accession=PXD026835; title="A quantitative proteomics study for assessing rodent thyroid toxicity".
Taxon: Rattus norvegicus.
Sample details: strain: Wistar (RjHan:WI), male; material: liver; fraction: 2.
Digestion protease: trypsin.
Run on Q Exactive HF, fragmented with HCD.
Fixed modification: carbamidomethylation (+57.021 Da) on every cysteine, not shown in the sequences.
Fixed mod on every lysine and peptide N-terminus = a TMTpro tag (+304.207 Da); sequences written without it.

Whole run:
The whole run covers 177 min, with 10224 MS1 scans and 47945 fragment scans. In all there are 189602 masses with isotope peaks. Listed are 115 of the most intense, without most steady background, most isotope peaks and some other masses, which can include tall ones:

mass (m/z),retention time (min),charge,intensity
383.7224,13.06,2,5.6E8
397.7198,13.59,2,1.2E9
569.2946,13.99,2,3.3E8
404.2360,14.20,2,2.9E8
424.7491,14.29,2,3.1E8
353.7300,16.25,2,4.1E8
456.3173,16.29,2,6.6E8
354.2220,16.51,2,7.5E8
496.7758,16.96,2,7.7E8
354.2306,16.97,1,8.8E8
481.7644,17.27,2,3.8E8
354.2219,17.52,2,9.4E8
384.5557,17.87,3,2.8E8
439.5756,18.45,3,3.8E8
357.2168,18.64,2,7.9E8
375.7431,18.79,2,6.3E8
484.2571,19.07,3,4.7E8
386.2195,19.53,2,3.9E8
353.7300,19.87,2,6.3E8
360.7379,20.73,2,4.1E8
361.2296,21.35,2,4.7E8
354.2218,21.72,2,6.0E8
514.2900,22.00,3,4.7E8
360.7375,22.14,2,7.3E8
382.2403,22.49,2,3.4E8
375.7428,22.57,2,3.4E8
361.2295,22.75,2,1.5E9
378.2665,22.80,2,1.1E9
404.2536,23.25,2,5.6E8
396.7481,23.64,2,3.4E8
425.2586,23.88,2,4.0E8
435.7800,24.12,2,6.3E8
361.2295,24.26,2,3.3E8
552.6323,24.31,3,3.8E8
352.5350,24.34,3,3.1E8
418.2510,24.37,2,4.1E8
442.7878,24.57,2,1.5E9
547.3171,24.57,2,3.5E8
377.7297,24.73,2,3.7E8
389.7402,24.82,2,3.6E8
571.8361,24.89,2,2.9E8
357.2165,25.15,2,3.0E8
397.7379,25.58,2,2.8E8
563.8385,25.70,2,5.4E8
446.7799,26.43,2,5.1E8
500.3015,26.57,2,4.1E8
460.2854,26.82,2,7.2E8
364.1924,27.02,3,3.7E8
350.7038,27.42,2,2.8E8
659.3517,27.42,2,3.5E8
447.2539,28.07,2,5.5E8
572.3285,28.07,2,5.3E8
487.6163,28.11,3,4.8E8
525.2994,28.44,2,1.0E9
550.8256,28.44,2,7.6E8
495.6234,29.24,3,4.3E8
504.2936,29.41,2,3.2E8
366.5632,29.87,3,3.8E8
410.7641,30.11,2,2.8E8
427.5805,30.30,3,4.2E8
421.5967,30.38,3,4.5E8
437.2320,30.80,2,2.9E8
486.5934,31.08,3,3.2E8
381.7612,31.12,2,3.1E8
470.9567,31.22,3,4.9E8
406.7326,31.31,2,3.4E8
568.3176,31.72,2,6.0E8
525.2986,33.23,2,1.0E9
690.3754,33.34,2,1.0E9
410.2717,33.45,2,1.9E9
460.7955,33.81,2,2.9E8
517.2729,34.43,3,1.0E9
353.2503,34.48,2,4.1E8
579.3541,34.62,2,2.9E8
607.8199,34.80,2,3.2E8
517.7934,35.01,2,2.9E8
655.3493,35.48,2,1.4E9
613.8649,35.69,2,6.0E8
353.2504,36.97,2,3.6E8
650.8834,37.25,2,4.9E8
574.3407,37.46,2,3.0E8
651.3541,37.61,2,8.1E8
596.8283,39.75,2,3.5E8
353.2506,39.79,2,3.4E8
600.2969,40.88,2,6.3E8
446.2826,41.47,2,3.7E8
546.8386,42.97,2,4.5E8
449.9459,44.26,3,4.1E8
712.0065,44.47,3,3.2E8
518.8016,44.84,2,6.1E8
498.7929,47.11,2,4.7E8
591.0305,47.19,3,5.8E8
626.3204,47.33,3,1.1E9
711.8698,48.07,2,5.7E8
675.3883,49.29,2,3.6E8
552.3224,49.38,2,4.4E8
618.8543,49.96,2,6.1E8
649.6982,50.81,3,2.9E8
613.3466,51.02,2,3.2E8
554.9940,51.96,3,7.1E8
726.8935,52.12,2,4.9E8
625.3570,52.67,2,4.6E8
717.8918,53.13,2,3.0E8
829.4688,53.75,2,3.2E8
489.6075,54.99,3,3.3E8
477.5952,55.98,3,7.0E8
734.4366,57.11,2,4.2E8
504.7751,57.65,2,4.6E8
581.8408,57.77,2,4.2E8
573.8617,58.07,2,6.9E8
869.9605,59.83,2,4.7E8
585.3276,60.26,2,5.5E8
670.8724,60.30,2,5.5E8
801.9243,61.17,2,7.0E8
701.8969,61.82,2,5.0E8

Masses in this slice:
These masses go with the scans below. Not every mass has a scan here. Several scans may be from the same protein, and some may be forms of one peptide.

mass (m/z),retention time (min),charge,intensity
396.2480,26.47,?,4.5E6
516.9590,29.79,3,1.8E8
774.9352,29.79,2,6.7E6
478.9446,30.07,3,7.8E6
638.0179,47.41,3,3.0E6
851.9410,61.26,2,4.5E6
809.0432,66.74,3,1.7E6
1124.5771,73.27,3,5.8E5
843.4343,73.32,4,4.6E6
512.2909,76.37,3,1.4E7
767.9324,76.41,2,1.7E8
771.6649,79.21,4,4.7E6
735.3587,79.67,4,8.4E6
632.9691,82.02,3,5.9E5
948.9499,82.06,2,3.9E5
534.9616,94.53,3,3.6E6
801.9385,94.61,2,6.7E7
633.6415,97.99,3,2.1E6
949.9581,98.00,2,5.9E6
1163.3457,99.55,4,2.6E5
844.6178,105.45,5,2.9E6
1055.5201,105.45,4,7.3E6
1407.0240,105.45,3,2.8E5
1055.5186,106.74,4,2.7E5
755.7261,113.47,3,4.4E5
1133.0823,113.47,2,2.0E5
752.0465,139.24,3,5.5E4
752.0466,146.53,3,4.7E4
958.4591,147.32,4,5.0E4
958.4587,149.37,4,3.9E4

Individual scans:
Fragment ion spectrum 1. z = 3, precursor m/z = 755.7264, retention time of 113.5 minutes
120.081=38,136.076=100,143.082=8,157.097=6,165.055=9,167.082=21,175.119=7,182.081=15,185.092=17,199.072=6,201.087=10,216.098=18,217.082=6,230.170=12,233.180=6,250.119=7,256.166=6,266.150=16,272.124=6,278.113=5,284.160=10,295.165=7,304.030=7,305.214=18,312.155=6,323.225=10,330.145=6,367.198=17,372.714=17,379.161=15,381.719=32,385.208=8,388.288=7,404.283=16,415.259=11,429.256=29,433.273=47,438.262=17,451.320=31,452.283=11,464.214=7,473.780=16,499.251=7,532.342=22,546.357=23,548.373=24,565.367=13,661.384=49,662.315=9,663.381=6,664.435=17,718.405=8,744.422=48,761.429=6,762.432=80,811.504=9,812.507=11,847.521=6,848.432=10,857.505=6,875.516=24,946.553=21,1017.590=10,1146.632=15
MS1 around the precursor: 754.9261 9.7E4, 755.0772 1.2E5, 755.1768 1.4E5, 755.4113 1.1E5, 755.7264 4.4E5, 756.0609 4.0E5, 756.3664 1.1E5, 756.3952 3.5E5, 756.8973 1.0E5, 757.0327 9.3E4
Likeliest peptide: QIDTLAAEYPSVTNYLY (near certain)
Assigned peaks:
182.08 y1
295.17 y2
433.27 b1
546.36 b2
661.38 b3
762.43 b4
875.52 b5
946.55 b6
1017.59 b7
1146.63 b8
744.42 b4-H2O
857.51 b5-H2O
847.52 a5
143.08 int AA
157.10 int PS-CO
167.08 int PS-H2O
185.09 int PS
199.07 int DT-H2O
201.09 int AE
216.10 int TN
217.08 int DT
250.12 int NY-CO
256.17 int LAA
266.15 int PSV-H2O
272.12 int AAE
278.11 int NY
284.16 int PSV
379.16 int TNY
385.21 int LAAE
499.25 int PSVTN
662.32 int PSVTNY
136.08 imm. Y
305.21 tag ion

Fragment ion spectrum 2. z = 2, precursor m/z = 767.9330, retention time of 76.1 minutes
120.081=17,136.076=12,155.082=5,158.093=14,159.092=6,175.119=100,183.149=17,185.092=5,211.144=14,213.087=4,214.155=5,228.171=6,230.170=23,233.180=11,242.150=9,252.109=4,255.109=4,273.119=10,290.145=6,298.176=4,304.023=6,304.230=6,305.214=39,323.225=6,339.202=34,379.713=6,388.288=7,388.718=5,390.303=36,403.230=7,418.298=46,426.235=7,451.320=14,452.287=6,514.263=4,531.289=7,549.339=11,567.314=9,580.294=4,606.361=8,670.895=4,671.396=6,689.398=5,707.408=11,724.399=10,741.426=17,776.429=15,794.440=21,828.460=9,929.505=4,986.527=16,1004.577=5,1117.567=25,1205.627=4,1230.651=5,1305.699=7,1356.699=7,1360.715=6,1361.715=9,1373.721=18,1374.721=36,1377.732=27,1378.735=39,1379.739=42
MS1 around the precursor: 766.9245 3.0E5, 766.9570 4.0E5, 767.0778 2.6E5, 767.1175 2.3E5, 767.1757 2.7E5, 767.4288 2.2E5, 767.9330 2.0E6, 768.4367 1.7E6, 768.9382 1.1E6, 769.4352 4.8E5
Likeliest peptide: IMGTSPLQIDR (near certain)
Assigned peaks:
175.12 y1
290.15 y2
403.23 y3
531.29 y4
741.43 y6
828.46 y7
929.51 y8
986.53 y9
1117.57 y10
418.30 b1
549.34 b2
606.36 b3
707.41 b4
794.44 b5
1004.58 b7
158.09 y1-NH3
273.12 y2-NH3
514.26 y4-NH3
724.40 y6-NH3
689.40 b4-H2O
776.43 b5-H2O
390.30 a1
183.15 int PL-CO
185.09 int SP
211.14 int PL
214.16 int LQ-CO
242.15 int LQ
298.18 int SPL
339.20 int PLQ
426.24 int SPLQ
452.29 int PLQI
567.31 int PLQID
305.21 tag ion

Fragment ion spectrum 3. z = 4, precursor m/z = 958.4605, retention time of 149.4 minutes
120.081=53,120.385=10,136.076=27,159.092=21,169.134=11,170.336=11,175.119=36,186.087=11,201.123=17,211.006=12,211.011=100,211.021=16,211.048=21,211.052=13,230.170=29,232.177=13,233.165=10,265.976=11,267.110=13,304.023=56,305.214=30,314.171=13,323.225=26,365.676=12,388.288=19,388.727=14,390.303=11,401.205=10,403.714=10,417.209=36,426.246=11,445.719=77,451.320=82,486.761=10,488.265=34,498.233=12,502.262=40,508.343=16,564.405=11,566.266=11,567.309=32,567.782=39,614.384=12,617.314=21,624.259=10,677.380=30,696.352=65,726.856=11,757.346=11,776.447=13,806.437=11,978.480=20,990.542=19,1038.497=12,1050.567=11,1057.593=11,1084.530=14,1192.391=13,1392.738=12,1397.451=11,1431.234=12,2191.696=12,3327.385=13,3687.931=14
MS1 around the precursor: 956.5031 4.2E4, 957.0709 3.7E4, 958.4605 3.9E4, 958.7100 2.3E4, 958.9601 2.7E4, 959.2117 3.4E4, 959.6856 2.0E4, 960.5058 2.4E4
Likeliest peptide: FDEHGIMVLGCGPYHIGSSVEFDWCAVSSIR at M+1 (very likely)
Assigned peaks:
175.12 y1
978.48 y8
567.31 b2
696.35 b3
417.21 b4(2+)
445.72 b5(2+)
502.26 b6(2+)
567.78 b7(2+)
617.31 b8(2+)
120.08 imm. F
136.08 imm. Y
159.09 imm. W
305.21 tag ion

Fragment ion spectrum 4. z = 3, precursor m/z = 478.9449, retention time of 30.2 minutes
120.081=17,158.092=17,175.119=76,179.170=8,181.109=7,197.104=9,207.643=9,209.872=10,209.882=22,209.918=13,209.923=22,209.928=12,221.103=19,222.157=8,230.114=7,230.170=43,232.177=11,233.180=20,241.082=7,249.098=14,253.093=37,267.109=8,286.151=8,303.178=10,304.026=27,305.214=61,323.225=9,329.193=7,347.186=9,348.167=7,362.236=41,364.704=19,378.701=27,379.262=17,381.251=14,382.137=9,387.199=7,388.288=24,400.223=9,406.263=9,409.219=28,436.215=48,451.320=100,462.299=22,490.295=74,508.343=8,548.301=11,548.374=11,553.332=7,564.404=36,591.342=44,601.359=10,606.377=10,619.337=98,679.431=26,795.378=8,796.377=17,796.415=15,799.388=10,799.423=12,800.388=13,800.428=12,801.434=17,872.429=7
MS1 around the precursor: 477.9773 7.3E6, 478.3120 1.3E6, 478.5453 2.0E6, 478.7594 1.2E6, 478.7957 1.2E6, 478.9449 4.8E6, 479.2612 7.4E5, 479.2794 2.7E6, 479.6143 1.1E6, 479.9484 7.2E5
Likeliest peptide: GQEHDIK (near certain)
Assigned peaks:
451.32 y1
564.40 y2
679.43 y3
362.24 b1
490.30 b2
619.34 b3
378.70 b4(2+)
436.22 b5(2+)
462.30 a2
591.34 a3
382.14 int EHD
305.21 tag ion

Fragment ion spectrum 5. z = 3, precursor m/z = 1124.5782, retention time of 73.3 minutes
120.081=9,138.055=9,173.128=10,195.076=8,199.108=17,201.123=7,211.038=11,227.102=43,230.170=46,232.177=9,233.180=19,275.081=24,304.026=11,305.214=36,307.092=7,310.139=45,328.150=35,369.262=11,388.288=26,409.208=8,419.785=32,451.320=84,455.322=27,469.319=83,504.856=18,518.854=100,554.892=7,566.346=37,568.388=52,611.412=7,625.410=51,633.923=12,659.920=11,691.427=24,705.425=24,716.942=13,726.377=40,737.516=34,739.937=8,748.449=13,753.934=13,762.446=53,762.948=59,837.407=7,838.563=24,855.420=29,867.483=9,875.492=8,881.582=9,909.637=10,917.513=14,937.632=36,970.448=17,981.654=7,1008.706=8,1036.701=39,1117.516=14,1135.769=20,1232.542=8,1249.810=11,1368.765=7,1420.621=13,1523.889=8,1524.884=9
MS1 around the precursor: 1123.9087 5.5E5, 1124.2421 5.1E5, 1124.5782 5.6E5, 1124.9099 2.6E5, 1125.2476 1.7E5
Likeliest peptide: KTVVVNCNPETVSTDFDECDK at M+2 (near certain)
Assigned peaks:
451.32 y1
566.35 y2
726.38 y3
855.42 y4
970.45 y5
1117.52 y6
1232.54 y7
1420.62 y9
737.52 b1
369.26 b1(2+)
838.56 b2
419.79 b2(2+)
937.63 b3
469.32 b3(2+)
1036.70 b4
518.85 b4(2+)
1135.77 b5
568.39 b5(2+)
1249.81 b6
625.41 b6(2+)
705.43 b7(2+)
1523.89 b8
762.45 b8(2+)
875.49 b10(2+)
837.41 y4-H2O
753.93 b8-NH3(2+)
909.64 a3
1008.71 a4
173.13 int TV-CO
199.11 int PE-CO
201.12 int TV
227.10 int PE
275.08 int NC
310.14 int PET-H2O
328.15 int PET
120.08 imm. F
305.21 tag ion
762.95 b8(2+)+i
1524.88 b8+i

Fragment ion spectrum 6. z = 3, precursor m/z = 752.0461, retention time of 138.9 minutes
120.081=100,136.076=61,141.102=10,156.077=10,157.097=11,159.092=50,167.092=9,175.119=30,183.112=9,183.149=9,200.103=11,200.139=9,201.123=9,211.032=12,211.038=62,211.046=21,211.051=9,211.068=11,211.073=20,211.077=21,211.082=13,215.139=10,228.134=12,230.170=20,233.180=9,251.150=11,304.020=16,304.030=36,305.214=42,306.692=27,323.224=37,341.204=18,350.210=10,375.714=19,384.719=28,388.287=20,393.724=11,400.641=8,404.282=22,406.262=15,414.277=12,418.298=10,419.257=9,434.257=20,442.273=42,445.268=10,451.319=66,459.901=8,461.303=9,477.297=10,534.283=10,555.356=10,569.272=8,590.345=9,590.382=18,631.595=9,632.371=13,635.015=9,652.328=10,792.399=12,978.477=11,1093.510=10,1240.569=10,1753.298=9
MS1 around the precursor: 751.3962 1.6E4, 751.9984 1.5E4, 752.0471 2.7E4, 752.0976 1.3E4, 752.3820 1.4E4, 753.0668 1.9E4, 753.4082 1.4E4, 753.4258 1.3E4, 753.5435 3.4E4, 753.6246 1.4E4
Likeliest peptide: HIGSSVEFDWCAVSSIR (near certain)
Assigned peaks:
175.12 y1
632.37 y6
792.40 y7
978.48 y8
1093.51 y9
1240.57 y10
442.27 b1
555.36 b2
306.69 b3(2+)
350.21 b4(2+)
393.72 b5(2+)
341.20 b4-H2O(2+)
384.72 b5-H2O(2+)
434.26 b6-H2O(2+)
414.28 a1
120.08 imm. F
159.09 imm. W
305.21 tag ion

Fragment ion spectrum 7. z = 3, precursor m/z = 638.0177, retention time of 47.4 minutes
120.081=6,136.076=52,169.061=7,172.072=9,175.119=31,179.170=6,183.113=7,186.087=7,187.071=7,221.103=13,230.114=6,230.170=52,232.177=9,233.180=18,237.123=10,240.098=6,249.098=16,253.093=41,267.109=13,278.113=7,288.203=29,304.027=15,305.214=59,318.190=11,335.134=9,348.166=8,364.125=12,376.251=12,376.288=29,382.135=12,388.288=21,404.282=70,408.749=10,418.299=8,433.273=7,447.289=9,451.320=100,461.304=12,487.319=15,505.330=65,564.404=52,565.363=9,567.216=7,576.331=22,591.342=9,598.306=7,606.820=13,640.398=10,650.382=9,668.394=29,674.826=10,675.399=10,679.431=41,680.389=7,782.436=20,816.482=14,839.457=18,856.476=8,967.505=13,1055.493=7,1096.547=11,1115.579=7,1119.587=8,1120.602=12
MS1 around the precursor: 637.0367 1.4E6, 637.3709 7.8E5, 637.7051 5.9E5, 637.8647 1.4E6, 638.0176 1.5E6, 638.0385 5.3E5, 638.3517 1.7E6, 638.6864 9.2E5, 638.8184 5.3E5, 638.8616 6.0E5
Compared with scan 4, this peptide measures about 477.22 Da heavier. Shared peaks include scan 4's y1, y2 and y3. Shifted by that mass, divided by the ion's charge: that scan's b1 to 839.46 (b5 here), b5(2+) to 674.83 (b9(2+) here).
Likeliest peptide: VTYNGQEHDIK (near certain)
Assigned peaks:
451.32 y1
564.40 y2
679.43 y3
816.48 y4
408.75 y4(2+)
404.28 b1
505.33 b2
668.39 b3
782.44 b4
839.46 b5
674.83 b9(2+)
487.32 b2-H2O
650.38 b3-H2O
376.29 a1
640.40 a3
172.07 int NG
186.09 int GQ
249.10 int EH-H2O
253.09 int HD
267.11 int EH
278.11 int YN
335.13 int YNG
364.13 int EHD-H2O
382.14 int EHD
136.08 imm. Y
305.21 tag ion

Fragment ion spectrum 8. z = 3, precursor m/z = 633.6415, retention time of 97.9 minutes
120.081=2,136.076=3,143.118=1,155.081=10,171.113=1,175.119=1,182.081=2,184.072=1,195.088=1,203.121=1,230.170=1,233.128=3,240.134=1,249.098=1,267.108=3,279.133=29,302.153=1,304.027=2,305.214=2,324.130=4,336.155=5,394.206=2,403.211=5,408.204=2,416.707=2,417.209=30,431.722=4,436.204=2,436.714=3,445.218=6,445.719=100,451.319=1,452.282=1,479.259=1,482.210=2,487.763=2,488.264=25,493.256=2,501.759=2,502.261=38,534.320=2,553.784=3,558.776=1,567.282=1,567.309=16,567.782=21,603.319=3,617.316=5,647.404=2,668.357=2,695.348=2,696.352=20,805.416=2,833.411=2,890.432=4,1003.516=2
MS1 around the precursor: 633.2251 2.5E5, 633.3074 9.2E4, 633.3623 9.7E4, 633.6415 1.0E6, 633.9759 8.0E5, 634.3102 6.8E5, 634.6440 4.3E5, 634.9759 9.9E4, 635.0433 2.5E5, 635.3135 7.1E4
Likeliest peptide: FDEHGIMVLGCGPY (near certain)
Assigned peaks:
182.08 y1
279.13 y2
336.16 y3
452.28 b1
567.31 b2
696.35 b3
833.41 b4
417.21 b4(2+)
890.43 b5
445.72 b5(2+)
1003.52 b6
502.26 b6(2+)
567.78 b7(2+)
617.32 b8(2+)
408.20 b4-H2O(2+)
436.71 b5-H2O(2+)
493.26 b6-H2O(2+)
558.78 b7-H2O(2+)
668.36 a3
805.42 a4
143.12 int GI-CO
155.08 int GP
171.11 int GI
195.09 int HG
249.10 int EH-H2O
267.11 int EH
302.15 int GIM
324.13 int EHG
120.08 imm. F
136.08 imm. Y
305.21 tag ion

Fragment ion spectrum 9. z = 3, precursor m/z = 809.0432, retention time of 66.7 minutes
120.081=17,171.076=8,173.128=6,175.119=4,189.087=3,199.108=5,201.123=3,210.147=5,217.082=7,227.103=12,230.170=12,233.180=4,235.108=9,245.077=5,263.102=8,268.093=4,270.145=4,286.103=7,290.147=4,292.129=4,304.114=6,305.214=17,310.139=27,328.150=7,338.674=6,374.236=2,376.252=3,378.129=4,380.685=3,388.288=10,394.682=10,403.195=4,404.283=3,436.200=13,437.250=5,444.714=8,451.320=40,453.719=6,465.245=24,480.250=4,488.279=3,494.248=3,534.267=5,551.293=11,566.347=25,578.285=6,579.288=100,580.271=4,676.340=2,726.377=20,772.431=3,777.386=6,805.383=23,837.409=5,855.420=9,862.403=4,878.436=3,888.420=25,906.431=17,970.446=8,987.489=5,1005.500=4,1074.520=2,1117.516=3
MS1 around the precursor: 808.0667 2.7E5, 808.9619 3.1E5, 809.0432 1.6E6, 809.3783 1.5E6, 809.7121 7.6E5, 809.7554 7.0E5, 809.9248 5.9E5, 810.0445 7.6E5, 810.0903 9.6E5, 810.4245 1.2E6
Likeliest peptide: CNPETVSTDFDECDK (near certain)
Assigned peaks:
451.32 y1
566.35 y2
726.38 y3
855.42 y4
970.45 y5
1117.52 y6
465.25 b1
579.29 b2
676.34 b3
805.38 b4
906.43 b5
1005.50 b6
837.41 y4-H2O
888.42 b5-H2O
987.49 b6-H2O
1074.52 b7-H2O
437.25 a1
551.29 a2
777.39 a4
878.44 a5
171.08 int ST-H2O
173.13 int TV-CO
189.09 int ST
199.11 int PE-CO
201.12 int TV
217.08 int TD
227.10 int PE
235.11 int DF-CO
245.08 int DE
263.10 int DF
286.10 int STD-H2O
304.11 int STD
310.14 int PET-H2O
328.15 int PET
378.13 int DFD
120.08 imm. F
305.21 tag ion

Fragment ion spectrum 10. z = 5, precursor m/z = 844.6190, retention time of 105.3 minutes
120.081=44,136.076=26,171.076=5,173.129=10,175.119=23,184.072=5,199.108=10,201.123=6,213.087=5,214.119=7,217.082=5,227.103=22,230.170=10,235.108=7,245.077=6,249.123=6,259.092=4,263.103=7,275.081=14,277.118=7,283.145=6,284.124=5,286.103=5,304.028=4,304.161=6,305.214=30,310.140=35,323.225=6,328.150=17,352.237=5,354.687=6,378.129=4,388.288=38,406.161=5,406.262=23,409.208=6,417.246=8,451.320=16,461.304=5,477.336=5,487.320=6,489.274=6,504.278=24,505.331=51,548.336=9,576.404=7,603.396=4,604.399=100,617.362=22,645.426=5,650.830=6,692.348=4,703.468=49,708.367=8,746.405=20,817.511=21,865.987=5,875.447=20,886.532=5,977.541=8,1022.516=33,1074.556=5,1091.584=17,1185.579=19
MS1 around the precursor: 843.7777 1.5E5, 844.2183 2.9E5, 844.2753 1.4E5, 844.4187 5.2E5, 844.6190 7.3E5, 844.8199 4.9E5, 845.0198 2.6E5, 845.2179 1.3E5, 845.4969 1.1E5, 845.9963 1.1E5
Likeliest peptide: TVVVNCNPETVSTDFDECDKLYFEELSLER at M+2 (near certain)
Assigned peaks:
175.12 y1
304.16 y2
417.25 y3
504.28 y4
617.36 y5
746.41 y6
875.45 y7
1022.52 y8
1185.58 y9
865.99 y11(2+)
406.26 b1
505.33 b2
604.40 b3
703.47 b4
817.51 b5
977.54 b6
1091.58 b7
487.32 b2-H2O
1074.56 b7-NH3
477.34 a2
576.40 a3
173.13 int TV-CO
199.11 int PE-CO
201.12 int TV
214.12 int VN
217.08 int TD
227.10 int PE
235.11 int DF-CO
245.08 int DE
249.12 int FE-CO
259.09 int EE
263.10 int DF
275.08 int NC
277.12 int FE
310.14 int PET-H2O
328.15 int PET
378.13 int DFD
406.16 int FEE
548.34 int DK
708.37 int CDK
120.08 imm. F
136.08 imm. Y
305.21 tag ion

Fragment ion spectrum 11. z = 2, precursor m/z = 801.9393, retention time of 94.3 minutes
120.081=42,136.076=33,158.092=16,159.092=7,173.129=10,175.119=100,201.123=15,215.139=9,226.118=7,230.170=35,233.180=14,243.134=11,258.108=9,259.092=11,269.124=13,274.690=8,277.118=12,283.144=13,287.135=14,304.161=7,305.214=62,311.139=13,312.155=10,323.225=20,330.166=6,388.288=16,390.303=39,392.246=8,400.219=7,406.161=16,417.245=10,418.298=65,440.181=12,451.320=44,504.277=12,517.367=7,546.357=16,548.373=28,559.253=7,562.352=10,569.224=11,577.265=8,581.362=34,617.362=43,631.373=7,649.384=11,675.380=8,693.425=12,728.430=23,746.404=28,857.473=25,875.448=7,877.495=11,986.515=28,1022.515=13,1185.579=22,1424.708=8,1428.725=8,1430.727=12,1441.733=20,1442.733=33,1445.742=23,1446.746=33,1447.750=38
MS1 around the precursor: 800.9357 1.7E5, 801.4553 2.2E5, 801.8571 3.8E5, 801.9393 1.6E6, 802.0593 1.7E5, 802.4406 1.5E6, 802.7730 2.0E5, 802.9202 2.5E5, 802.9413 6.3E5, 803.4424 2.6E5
Likeliest peptide: LYFEELSLER (near certain)
Assigned peaks:
175.12 y1
304.16 y2
417.25 y3
504.28 y4
617.36 y5
746.40 y6
875.45 y7
1022.52 y8
1185.58 y9
418.30 b1
581.36 b2
728.43 b3
857.47 b4
986.52 b5
158.09 y1-NH3
287.14 y2-NH3
400.22 y3-NH3
390.30 a1
173.13 int LS-CO
201.12 int LS
215.14 int EL-CO
243.13 int EL
259.09 int EE
277.12 int FE
283.14 int YF-CO
311.14 int YF
312.16 int ELS-H2O
330.17 int ELS
406.16 int FEE
440.18 int YFE
569.22 int YFEE
120.08 imm. F
136.08 imm. Y
305.21 tag ion

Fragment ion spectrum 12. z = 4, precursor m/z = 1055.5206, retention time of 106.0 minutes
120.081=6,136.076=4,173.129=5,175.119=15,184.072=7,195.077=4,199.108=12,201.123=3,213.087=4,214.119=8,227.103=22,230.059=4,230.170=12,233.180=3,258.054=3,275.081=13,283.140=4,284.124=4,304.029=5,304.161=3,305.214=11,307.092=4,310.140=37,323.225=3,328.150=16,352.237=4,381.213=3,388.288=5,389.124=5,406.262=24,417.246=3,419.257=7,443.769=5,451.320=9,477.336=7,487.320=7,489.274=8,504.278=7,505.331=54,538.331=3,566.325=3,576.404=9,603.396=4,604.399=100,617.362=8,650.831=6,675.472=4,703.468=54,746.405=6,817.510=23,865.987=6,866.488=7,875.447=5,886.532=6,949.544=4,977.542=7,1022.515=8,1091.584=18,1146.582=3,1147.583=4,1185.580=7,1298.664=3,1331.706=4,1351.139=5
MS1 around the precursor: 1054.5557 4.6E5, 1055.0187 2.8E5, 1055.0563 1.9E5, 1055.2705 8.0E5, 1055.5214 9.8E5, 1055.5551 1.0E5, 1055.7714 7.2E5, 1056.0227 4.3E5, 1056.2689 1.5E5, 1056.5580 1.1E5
Likeliest peptide: TVVVNCNPETVSTDFDECDKLYFEELSLER at M+2 (near certain)
Assigned peaks:
175.12 y1
304.16 y2
417.25 y3
504.28 y4
617.36 y5
746.41 y6
875.45 y7
1022.52 y8
1185.58 y9
1298.66 y10
865.99 y11(2+)
406.26 b1
505.33 b2
604.40 b3
703.47 b4
817.51 b5
977.54 b6
1091.58 b7
487.32 b2-H2O
477.34 a2
576.40 a3
675.47 a4
949.54 a6
173.13 int TV-CO
199.11 int PE-CO
201.12 int TV
214.12 int VN
227.10 int PE
275.08 int NC
310.14 int PET-H2O
328.15 int PET
389.12 int NCN
120.08 imm. F
136.08 imm. Y
305.21 tag ion
866.49 y11(2+)+i

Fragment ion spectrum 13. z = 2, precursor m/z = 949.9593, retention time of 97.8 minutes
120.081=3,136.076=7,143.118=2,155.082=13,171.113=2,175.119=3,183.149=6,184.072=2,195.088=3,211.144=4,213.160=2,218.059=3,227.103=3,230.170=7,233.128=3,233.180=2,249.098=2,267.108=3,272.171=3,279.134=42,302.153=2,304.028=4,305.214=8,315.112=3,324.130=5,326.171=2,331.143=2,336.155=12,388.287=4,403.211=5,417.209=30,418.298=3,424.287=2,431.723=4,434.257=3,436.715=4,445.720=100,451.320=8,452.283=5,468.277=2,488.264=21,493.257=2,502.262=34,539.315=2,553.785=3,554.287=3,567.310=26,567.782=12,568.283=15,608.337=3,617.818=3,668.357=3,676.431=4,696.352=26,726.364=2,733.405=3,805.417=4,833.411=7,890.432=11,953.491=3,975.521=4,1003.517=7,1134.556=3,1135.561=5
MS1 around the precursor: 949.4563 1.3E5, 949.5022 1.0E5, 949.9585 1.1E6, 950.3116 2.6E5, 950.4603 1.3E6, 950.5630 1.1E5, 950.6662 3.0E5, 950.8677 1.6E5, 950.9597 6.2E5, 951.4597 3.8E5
Same neutral mass as scan 8, in a different charge state and at about the same time. Recurring here: scan 8's b2, b3, b4, b5, b6, b7(2+), y2 and y3.
Likeliest peptide: FDEHGIMVLGCGPY (near certain)
Assigned peaks:
279.13 y2
336.16 y3
452.28 b1
567.31 b2
696.35 b3
833.41 b4
890.43 b5
1003.52 b6
1134.56 b7
567.78 b7(2+)
424.29 a1
539.32 a2
668.36 a3
805.42 a4
975.52 a6
302.15 int GIM
315.11 int CGP
324.13 int EHG
331.14 int LGC
120.08 imm. F
136.08 imm. Y
305.21 tag ion
568.28 b7(2+)+i

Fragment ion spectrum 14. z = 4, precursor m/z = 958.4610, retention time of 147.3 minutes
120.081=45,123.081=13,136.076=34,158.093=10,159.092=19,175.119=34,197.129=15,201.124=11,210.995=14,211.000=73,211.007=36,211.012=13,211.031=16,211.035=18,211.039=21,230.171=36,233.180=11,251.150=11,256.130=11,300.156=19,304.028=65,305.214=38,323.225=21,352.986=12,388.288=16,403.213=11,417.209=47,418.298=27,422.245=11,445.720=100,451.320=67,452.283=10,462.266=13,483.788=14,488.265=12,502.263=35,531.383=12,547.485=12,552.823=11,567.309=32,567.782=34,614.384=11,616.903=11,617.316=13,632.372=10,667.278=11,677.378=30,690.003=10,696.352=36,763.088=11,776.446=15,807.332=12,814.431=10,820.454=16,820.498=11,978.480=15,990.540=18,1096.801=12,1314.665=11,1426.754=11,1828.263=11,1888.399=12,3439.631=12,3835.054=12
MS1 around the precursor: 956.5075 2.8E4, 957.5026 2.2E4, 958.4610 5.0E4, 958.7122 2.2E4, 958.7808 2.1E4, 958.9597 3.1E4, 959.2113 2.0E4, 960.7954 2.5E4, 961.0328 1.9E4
Likeliest peptide: FDEHGIMVLGCGPYHIGSSVEFDWCAVSSIR at M+1 (very likely)
Assigned peaks:
175.12 y1
462.27 y4
632.37 y6
978.48 y8
452.28 b1
567.31 b2
696.35 b3
417.21 b4(2+)
445.72 b5(2+)
502.26 b6(2+)
567.78 b7(2+)
617.32 b8(2+)
158.09 y1-NH3
120.08 imm. F
136.08 imm. Y
159.09 imm. W
305.21 tag ion

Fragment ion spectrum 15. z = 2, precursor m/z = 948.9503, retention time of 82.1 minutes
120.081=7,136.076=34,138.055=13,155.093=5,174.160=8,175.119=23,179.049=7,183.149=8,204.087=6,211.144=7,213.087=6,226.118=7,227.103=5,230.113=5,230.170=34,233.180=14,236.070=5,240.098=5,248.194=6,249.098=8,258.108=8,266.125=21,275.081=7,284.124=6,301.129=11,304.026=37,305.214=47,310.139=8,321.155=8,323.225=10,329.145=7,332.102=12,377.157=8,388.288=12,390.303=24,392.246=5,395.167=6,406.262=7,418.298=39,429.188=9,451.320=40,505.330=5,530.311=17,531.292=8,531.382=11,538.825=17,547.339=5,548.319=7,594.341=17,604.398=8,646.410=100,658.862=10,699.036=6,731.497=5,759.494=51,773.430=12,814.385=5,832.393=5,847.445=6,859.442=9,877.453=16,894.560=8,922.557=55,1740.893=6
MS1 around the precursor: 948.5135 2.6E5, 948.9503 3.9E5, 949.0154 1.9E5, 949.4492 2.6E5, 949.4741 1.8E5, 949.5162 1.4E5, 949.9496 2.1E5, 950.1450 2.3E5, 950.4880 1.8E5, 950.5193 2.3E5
Likeliest peptide: ILDIYHQEACNGC (near certain)
Assigned peaks:
179.05 y1
236.07 y2
418.30 b1
531.38 b2
646.41 b3
759.49 b4
922.56 b5
530.31 b6(2+)
594.34 b7(2+)
658.86 b8(2+)
332.10 y3-H2O
390.30 a1
731.50 a4
894.56 a5
329.15 int QEA
377.16 int HQE-H2O
395.17 int HQE
429.19 int YHQ
136.08 imm. Y
305.21 tag ion

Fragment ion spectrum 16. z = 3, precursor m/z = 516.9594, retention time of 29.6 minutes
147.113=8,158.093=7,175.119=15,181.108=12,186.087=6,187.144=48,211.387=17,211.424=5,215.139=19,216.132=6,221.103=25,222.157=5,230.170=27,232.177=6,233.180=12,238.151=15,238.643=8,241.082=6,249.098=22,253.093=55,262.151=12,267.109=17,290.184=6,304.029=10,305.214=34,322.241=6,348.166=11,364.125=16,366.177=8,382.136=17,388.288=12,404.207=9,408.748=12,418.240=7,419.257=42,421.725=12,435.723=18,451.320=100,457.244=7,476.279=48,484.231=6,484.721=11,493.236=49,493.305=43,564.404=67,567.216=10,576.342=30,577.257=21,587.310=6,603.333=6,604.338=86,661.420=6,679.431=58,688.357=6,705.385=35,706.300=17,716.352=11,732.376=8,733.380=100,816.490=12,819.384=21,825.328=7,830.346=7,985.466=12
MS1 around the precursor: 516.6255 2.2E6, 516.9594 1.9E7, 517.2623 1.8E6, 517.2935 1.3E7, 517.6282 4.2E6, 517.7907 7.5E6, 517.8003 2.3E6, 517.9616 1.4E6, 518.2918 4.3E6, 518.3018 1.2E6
Against scan 4, the neutral mass is about 114.04 Da heavier. Shared peaks include that scan's y1, y2 and y3. Shifted by that mass, divided by the ion's charge: scan 4's b1 to 476.28 (b2 here), b2 to 604.34 (b3 here), b3 to 733.38 (b4 here), b4(2+) to 435.72 (b5(2+) here), b5(2+) to 493.24 (b6(2+) here).
Likeliest peptide: NGQEHDIK (near certain)
Assigned peaks:
451.32 y1
564.40 y2
679.43 y3
816.49 y4
408.75 y4(2+)
419.26 b1
476.28 b2
604.34 b3
733.38 b4
435.72 b5(2+)
985.47 b6
493.24 b6(2+)
661.42 y3-H2O
587.31 b3-NH3
716.35 b4-NH3
484.23 b6-H2O(2+)
484.72 b6-NH3(2+)
576.34 a3
705.39 a4
158.09 int GQ-CO
186.09 int GQ
249.10 int EH-H2O
253.09 int HD
267.11 int EH
364.13 int EHD-H2O
366.18 int HDI
382.14 int EHD
305.21 tag ion

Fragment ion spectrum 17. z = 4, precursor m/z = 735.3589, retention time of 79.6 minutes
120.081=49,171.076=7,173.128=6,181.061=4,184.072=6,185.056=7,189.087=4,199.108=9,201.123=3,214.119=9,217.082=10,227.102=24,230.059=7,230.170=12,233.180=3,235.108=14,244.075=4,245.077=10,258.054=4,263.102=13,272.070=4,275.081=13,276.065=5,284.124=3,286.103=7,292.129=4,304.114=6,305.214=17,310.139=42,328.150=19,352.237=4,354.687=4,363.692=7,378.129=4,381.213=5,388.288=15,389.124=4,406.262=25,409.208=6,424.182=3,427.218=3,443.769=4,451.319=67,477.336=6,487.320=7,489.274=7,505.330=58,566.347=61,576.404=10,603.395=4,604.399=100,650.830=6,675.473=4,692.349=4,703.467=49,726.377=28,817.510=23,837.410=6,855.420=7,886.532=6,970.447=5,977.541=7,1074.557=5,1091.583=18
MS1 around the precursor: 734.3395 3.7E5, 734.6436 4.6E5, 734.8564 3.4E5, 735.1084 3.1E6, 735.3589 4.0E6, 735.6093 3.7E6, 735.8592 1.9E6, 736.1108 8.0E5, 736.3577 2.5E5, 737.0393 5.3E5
Likeliest peptide: TVVVNCNPETVSTDFDECDK at M+1 (near certain)
Assigned peaks:
451.32 y1
566.35 y2
726.38 y3
363.69 y3(2+)
855.42 y4
970.45 y5
406.26 b1
505.33 b2
604.40 b3
703.47 b4
817.51 b5
977.54 b6
1091.58 b7
354.69 y3-H2O(2+)
837.41 y4-H2O
487.32 b2-H2O
1074.56 b7-NH3
477.34 a2
576.40 a3
675.47 a4
171.08 int ST-H2O
173.13 int TV-CO
189.09 int ST
199.11 int PE-CO
201.12 int TV
214.12 int VN
217.08 int TD
227.10 int PE
235.11 int DF-CO
245.08 int DE
263.10 int DF
275.08 int NC
276.07 int CD
286.10 int STD-H2O
304.11 int STD
310.14 int PET-H2O
328.15 int PET
378.13 int DFD
389.12 int NCN
427.22 int PETV
120.08 imm. F
305.21 tag ion

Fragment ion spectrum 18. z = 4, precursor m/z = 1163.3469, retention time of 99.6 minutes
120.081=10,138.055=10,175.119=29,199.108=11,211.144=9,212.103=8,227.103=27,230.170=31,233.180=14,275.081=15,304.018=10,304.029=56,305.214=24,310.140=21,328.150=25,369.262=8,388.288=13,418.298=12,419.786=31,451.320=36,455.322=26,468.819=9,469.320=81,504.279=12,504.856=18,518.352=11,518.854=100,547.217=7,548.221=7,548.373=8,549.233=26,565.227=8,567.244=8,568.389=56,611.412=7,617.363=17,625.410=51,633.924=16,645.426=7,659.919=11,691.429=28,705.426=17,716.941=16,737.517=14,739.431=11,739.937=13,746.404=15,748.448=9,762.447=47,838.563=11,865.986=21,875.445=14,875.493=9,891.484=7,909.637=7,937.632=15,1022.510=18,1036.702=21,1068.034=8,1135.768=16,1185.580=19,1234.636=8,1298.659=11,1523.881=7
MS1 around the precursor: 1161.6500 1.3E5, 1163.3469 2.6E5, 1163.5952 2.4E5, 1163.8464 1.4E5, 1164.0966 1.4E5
Likeliest peptide: KTVVVNCNPETVSTDFDECDKLYFEELSLER at M+1 (near certain)
Assigned peaks:
175.12 y1
504.28 y4
617.36 y5
746.40 y6
875.45 y7
1022.51 y8
1185.58 y9
1298.66 y10
865.99 y11(2+)
1068.03 y14(2+)
737.52 b1
369.26 b1(2+)
838.56 b2
419.79 b2(2+)
937.63 b3
469.32 b3(2+)
1036.70 b4
518.85 b4(2+)
1135.77 b5
568.39 b5(2+)
625.41 b6(2+)
705.43 b7(2+)
1523.88 b8
762.45 b8(2+)
875.49 b10(2+)
909.64 a3
199.11 int PE-CO
212.10 int NP
227.10 int PE
275.08 int NC
310.14 int PET-H2O
328.15 int PET
120.08 imm. F
305.21 tag ion

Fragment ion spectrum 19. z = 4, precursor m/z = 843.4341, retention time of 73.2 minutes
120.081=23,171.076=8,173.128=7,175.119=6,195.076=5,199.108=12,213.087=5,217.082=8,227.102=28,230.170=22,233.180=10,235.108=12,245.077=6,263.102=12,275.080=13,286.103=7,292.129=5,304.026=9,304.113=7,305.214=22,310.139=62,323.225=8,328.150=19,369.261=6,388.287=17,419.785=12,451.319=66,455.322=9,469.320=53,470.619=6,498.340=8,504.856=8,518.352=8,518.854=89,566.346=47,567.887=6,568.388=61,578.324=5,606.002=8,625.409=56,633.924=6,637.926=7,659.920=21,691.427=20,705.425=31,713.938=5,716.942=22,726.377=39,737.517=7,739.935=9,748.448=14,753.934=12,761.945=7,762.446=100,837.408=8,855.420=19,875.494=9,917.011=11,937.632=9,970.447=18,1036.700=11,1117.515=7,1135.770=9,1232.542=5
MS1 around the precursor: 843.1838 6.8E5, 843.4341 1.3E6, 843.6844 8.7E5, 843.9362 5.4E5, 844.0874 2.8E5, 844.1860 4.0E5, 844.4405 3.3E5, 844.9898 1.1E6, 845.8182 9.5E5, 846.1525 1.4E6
Likeliest peptide: KTVVVNCNPETVSTDFDECDK at M+1 (near certain)
Assigned peaks:
451.32 y1
566.35 y2
726.38 y3
855.42 y4
970.45 y5
1117.52 y6
1232.54 y7
737.52 b1
369.26 b1(2+)
419.79 b2(2+)
937.63 b3
469.32 b3(2+)
1036.70 b4
518.85 b4(2+)
1135.77 b5
568.39 b5(2+)
625.41 b6(2+)
705.43 b7(2+)
762.45 b8(2+)
875.49 b10(2+)
837.41 y4-H2O
753.93 b8-NH3(2+)
917.01 b11-H2O(2+)
199.11 int PE-CO
217.08 int TD
227.10 int PE
235.11 int DF-CO
245.08 int DE
263.10 int DF
275.08 int NC
286.10 int STD-H2O
304.11 int STD
310.14 int PET-H2O
328.15 int PET
120.08 imm. F
305.21 tag ion

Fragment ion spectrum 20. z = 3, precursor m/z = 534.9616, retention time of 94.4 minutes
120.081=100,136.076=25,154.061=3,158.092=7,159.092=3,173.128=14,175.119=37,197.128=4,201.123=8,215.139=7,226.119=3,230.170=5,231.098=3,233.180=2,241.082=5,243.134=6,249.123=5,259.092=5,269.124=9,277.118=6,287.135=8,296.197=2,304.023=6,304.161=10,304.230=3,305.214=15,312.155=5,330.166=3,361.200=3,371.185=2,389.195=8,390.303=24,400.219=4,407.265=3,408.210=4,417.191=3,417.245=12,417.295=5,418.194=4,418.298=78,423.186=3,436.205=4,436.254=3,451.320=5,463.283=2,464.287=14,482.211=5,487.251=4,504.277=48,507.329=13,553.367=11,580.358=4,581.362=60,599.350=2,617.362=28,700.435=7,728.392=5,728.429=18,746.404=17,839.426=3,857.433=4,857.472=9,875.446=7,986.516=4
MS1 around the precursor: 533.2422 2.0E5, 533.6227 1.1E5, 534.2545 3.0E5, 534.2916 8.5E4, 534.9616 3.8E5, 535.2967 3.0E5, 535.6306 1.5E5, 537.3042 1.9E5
Same neutral mass as scan 11, at another charge and at about the same time. Shared peaks include that scan's b5, y1, y2, y3, y4, y5, y6 and y7.
Likeliest peptide: LYFEELSLER (near certain)
Assigned peaks:
175.12 y1
304.16 y2
417.25 y3
504.28 y4
617.36 y5
746.40 y6
875.45 y7
418.30 b1
581.36 b2
728.43 b3
857.47 b4
986.52 b5
158.09 y1-NH3
287.14 y2-NH3
400.22 y3-NH3
487.25 y4-NH3
599.35 y5-H2O
728.39 y6-H2O
857.43 y7-H2O
390.30 a1
553.37 a2
700.44 a3
173.13 int LS-CO
201.12 int LS
215.14 int EL-CO
231.10 int EE-CO
241.08 int EE-H2O
243.13 int EL
249.12 int FE-CO
259.09 int EE
277.12 int FE
312.16 int ELS-H2O
330.17 int ELS
120.08 imm. F
136.08 imm. Y
305.21 tag ion

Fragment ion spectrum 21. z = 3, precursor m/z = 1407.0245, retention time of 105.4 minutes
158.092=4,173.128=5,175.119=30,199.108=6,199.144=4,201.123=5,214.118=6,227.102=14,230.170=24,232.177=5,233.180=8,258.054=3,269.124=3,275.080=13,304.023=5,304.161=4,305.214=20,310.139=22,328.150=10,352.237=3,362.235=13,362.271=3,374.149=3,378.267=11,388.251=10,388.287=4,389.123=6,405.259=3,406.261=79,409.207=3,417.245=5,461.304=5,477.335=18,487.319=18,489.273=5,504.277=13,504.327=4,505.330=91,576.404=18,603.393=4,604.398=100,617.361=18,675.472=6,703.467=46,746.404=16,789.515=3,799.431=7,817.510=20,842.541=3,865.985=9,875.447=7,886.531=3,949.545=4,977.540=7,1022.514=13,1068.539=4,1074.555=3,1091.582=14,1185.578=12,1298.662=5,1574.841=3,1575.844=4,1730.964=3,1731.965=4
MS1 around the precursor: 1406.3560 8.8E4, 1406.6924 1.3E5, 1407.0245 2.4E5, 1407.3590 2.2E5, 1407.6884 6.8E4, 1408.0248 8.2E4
Likeliest peptide: TVVVNCNPETVSTDFDECDKLYFEELSLER at M+2 (near certain)
Assigned peaks:
175.12 y1
304.16 y2
417.25 y3
504.28 y4
617.36 y5
746.40 y6
875.45 y7
1022.51 y8
1185.58 y9
1298.66 y10
1730.96 y11
865.99 y11(2+)
406.26 b1
505.33 b2
604.40 b3
703.47 b4
817.51 b5
977.54 b6
1091.58 b7
158.09 y1-NH3
487.32 b2-H2O
1074.56 b7-NH3
378.27 a1
477.34 a2
576.40 a3
675.47 a4
789.52 a5
949.55 a6
173.13 int TV-CO
199.11 int PE-CO
199.14 int VV
201.12 int TV
214.12 int VN
227.10 int PE
275.08 int NC
310.14 int PET-H2O
328.15 int PET
374.15 int VNC
389.12 int NCN
305.21 tag ion
1731.97 y11+i

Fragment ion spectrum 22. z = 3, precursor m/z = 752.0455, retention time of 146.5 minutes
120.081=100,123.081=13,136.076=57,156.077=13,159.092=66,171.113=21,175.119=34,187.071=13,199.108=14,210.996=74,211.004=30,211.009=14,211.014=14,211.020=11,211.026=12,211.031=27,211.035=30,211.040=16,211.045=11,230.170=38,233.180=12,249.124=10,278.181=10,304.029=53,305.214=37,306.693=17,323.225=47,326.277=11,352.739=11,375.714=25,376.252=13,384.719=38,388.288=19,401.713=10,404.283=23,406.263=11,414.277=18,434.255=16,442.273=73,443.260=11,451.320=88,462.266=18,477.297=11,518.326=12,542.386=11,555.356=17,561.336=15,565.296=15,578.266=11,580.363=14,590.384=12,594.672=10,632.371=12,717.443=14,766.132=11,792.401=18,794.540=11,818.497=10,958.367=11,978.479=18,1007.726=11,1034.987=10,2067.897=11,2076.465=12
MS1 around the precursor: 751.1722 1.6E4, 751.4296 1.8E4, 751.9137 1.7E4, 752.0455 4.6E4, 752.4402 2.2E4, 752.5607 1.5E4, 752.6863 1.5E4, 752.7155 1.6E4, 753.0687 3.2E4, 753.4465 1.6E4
Same precursor as scan 6, but 8 min later. Recurring here: that scan's b1, b2, b3(2+), y1, y6, y7 and y8.
Likeliest peptide: HIGSSVEFDWCAVSSIR (near certain)
Assigned peaks:
175.12 y1
462.27 y4
561.34 y5
632.37 y6
792.40 y7
978.48 y8
442.27 b1
555.36 b2
278.18 b2(2+)
306.69 b3(2+)
443.26 b6(2+)
384.72 b5-H2O(2+)
434.26 b6-H2O(2+)
414.28 a1
120.08 imm. F
159.09 imm. W
305.21 tag ion

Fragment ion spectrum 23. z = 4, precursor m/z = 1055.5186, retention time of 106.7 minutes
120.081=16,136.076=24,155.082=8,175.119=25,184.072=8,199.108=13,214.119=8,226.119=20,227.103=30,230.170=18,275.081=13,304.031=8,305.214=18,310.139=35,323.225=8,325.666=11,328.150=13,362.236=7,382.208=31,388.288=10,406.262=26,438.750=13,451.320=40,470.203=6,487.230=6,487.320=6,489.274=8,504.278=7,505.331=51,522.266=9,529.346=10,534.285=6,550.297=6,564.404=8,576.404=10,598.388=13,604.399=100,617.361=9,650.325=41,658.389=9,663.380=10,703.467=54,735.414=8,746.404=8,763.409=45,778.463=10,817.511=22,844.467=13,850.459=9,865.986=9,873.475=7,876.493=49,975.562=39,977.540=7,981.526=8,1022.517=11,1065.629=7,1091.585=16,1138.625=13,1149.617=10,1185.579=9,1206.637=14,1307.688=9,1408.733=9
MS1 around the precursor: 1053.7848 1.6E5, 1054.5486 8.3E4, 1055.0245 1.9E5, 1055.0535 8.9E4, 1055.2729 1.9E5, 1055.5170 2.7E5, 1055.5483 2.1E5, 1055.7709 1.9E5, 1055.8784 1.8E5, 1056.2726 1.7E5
Likeliest peptide: TVVVNCNPETVSTDFDECDKLYFEELSLER at M+2 (very likely)
Assigned peaks:
175.12 y1
504.28 y4
617.36 y5
746.40 y6
1022.52 y8
1185.58 y9
865.99 y11(2+)
406.26 b1
505.33 b2
604.40 b3
703.47 b4
817.51 b5
977.54 b6
1091.59 b7
487.32 b2-H2O
576.40 a3
310.14 int PET-H2O
328.15 int PET
120.08 imm. F
136.08 imm. Y
305.21 tag ion

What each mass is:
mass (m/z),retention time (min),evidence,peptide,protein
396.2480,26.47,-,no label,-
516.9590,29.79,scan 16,NGQEHDIK,Cps1
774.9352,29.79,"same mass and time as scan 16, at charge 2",NGQEHDIK,Cps1
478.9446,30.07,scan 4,GQEHDIK,Cps1
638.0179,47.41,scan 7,VTYNGQEHDIK,Cps1
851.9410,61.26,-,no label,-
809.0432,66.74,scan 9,CNPETVSTDFDECDK,Cps1
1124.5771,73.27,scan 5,KTVVVNCNPETVSTDFDECDK at M+2,Cps1
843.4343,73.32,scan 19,KTVVVNCNPETVSTDFDECDK at M+1,Cps1
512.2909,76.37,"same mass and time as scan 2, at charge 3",IMGTSPLQIDR,Cps1
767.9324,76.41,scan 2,IMGTSPLQIDR,Cps1
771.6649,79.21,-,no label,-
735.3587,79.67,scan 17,TVVVNCNPETVSTDFDECDK at M+1,Cps1
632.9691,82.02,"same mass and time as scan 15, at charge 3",ILDIYHQEACNGC,Cps1
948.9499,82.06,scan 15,ILDIYHQEACNGC,Cps1
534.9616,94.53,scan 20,LYFEELSLER,Cps1
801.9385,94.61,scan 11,LYFEELSLER,Cps1
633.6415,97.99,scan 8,FDEHGIMVLGCGPY,Cps1
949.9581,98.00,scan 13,FDEHGIMVLGCGPY,Cps1
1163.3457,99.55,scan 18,KTVVVNCNPETVSTDFDECDKLYFEELSLER at M+1,Cps1
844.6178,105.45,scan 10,TVVVNCNPETVSTDFDECDKLYFEELSLER at M+2,Cps1
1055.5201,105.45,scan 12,TVVVNCNPETVSTDFDECDKLYFEELSLER at M+2,Cps1
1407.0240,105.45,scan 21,TVVVNCNPETVSTDFDECDKLYFEELSLER at M+2,Cps1
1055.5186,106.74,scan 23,TVVVNCNPETVSTDFDECDKLYFEELSLER at M+2,Cps1
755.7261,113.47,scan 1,QIDTLAAEYPSVTNYLY,Cps1
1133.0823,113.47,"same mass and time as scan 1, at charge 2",QIDTLAAEYPSVTNYLY,Cps1
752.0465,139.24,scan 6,HIGSSVEFDWCAVSSIR,Cps1
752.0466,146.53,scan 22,HIGSSVEFDWCAVSSIR,Cps1
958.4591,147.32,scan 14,FDEHGIMVLGCGPYHIGSSVEFDWCAVSSIR at M+1,Cps1
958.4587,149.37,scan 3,FDEHGIMVLGCGPYHIGSSVEFDWCAVSSIR at M+1,Cps1

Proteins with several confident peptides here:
- Scans 1, 2, 3, 4, 5, 6, 7, 8, 9, 10, 11, 12, 13, 14, 15, 16, 17, 18, 19, 20, 21, 22 and 23: 15 peptides of Carbamoyl-phosphate synthase [ammonia], mitochondrial (Cps1, P07756). These scans cover residues 943-1001, 1009-1052 and 1075-1085 of its 1500 residues.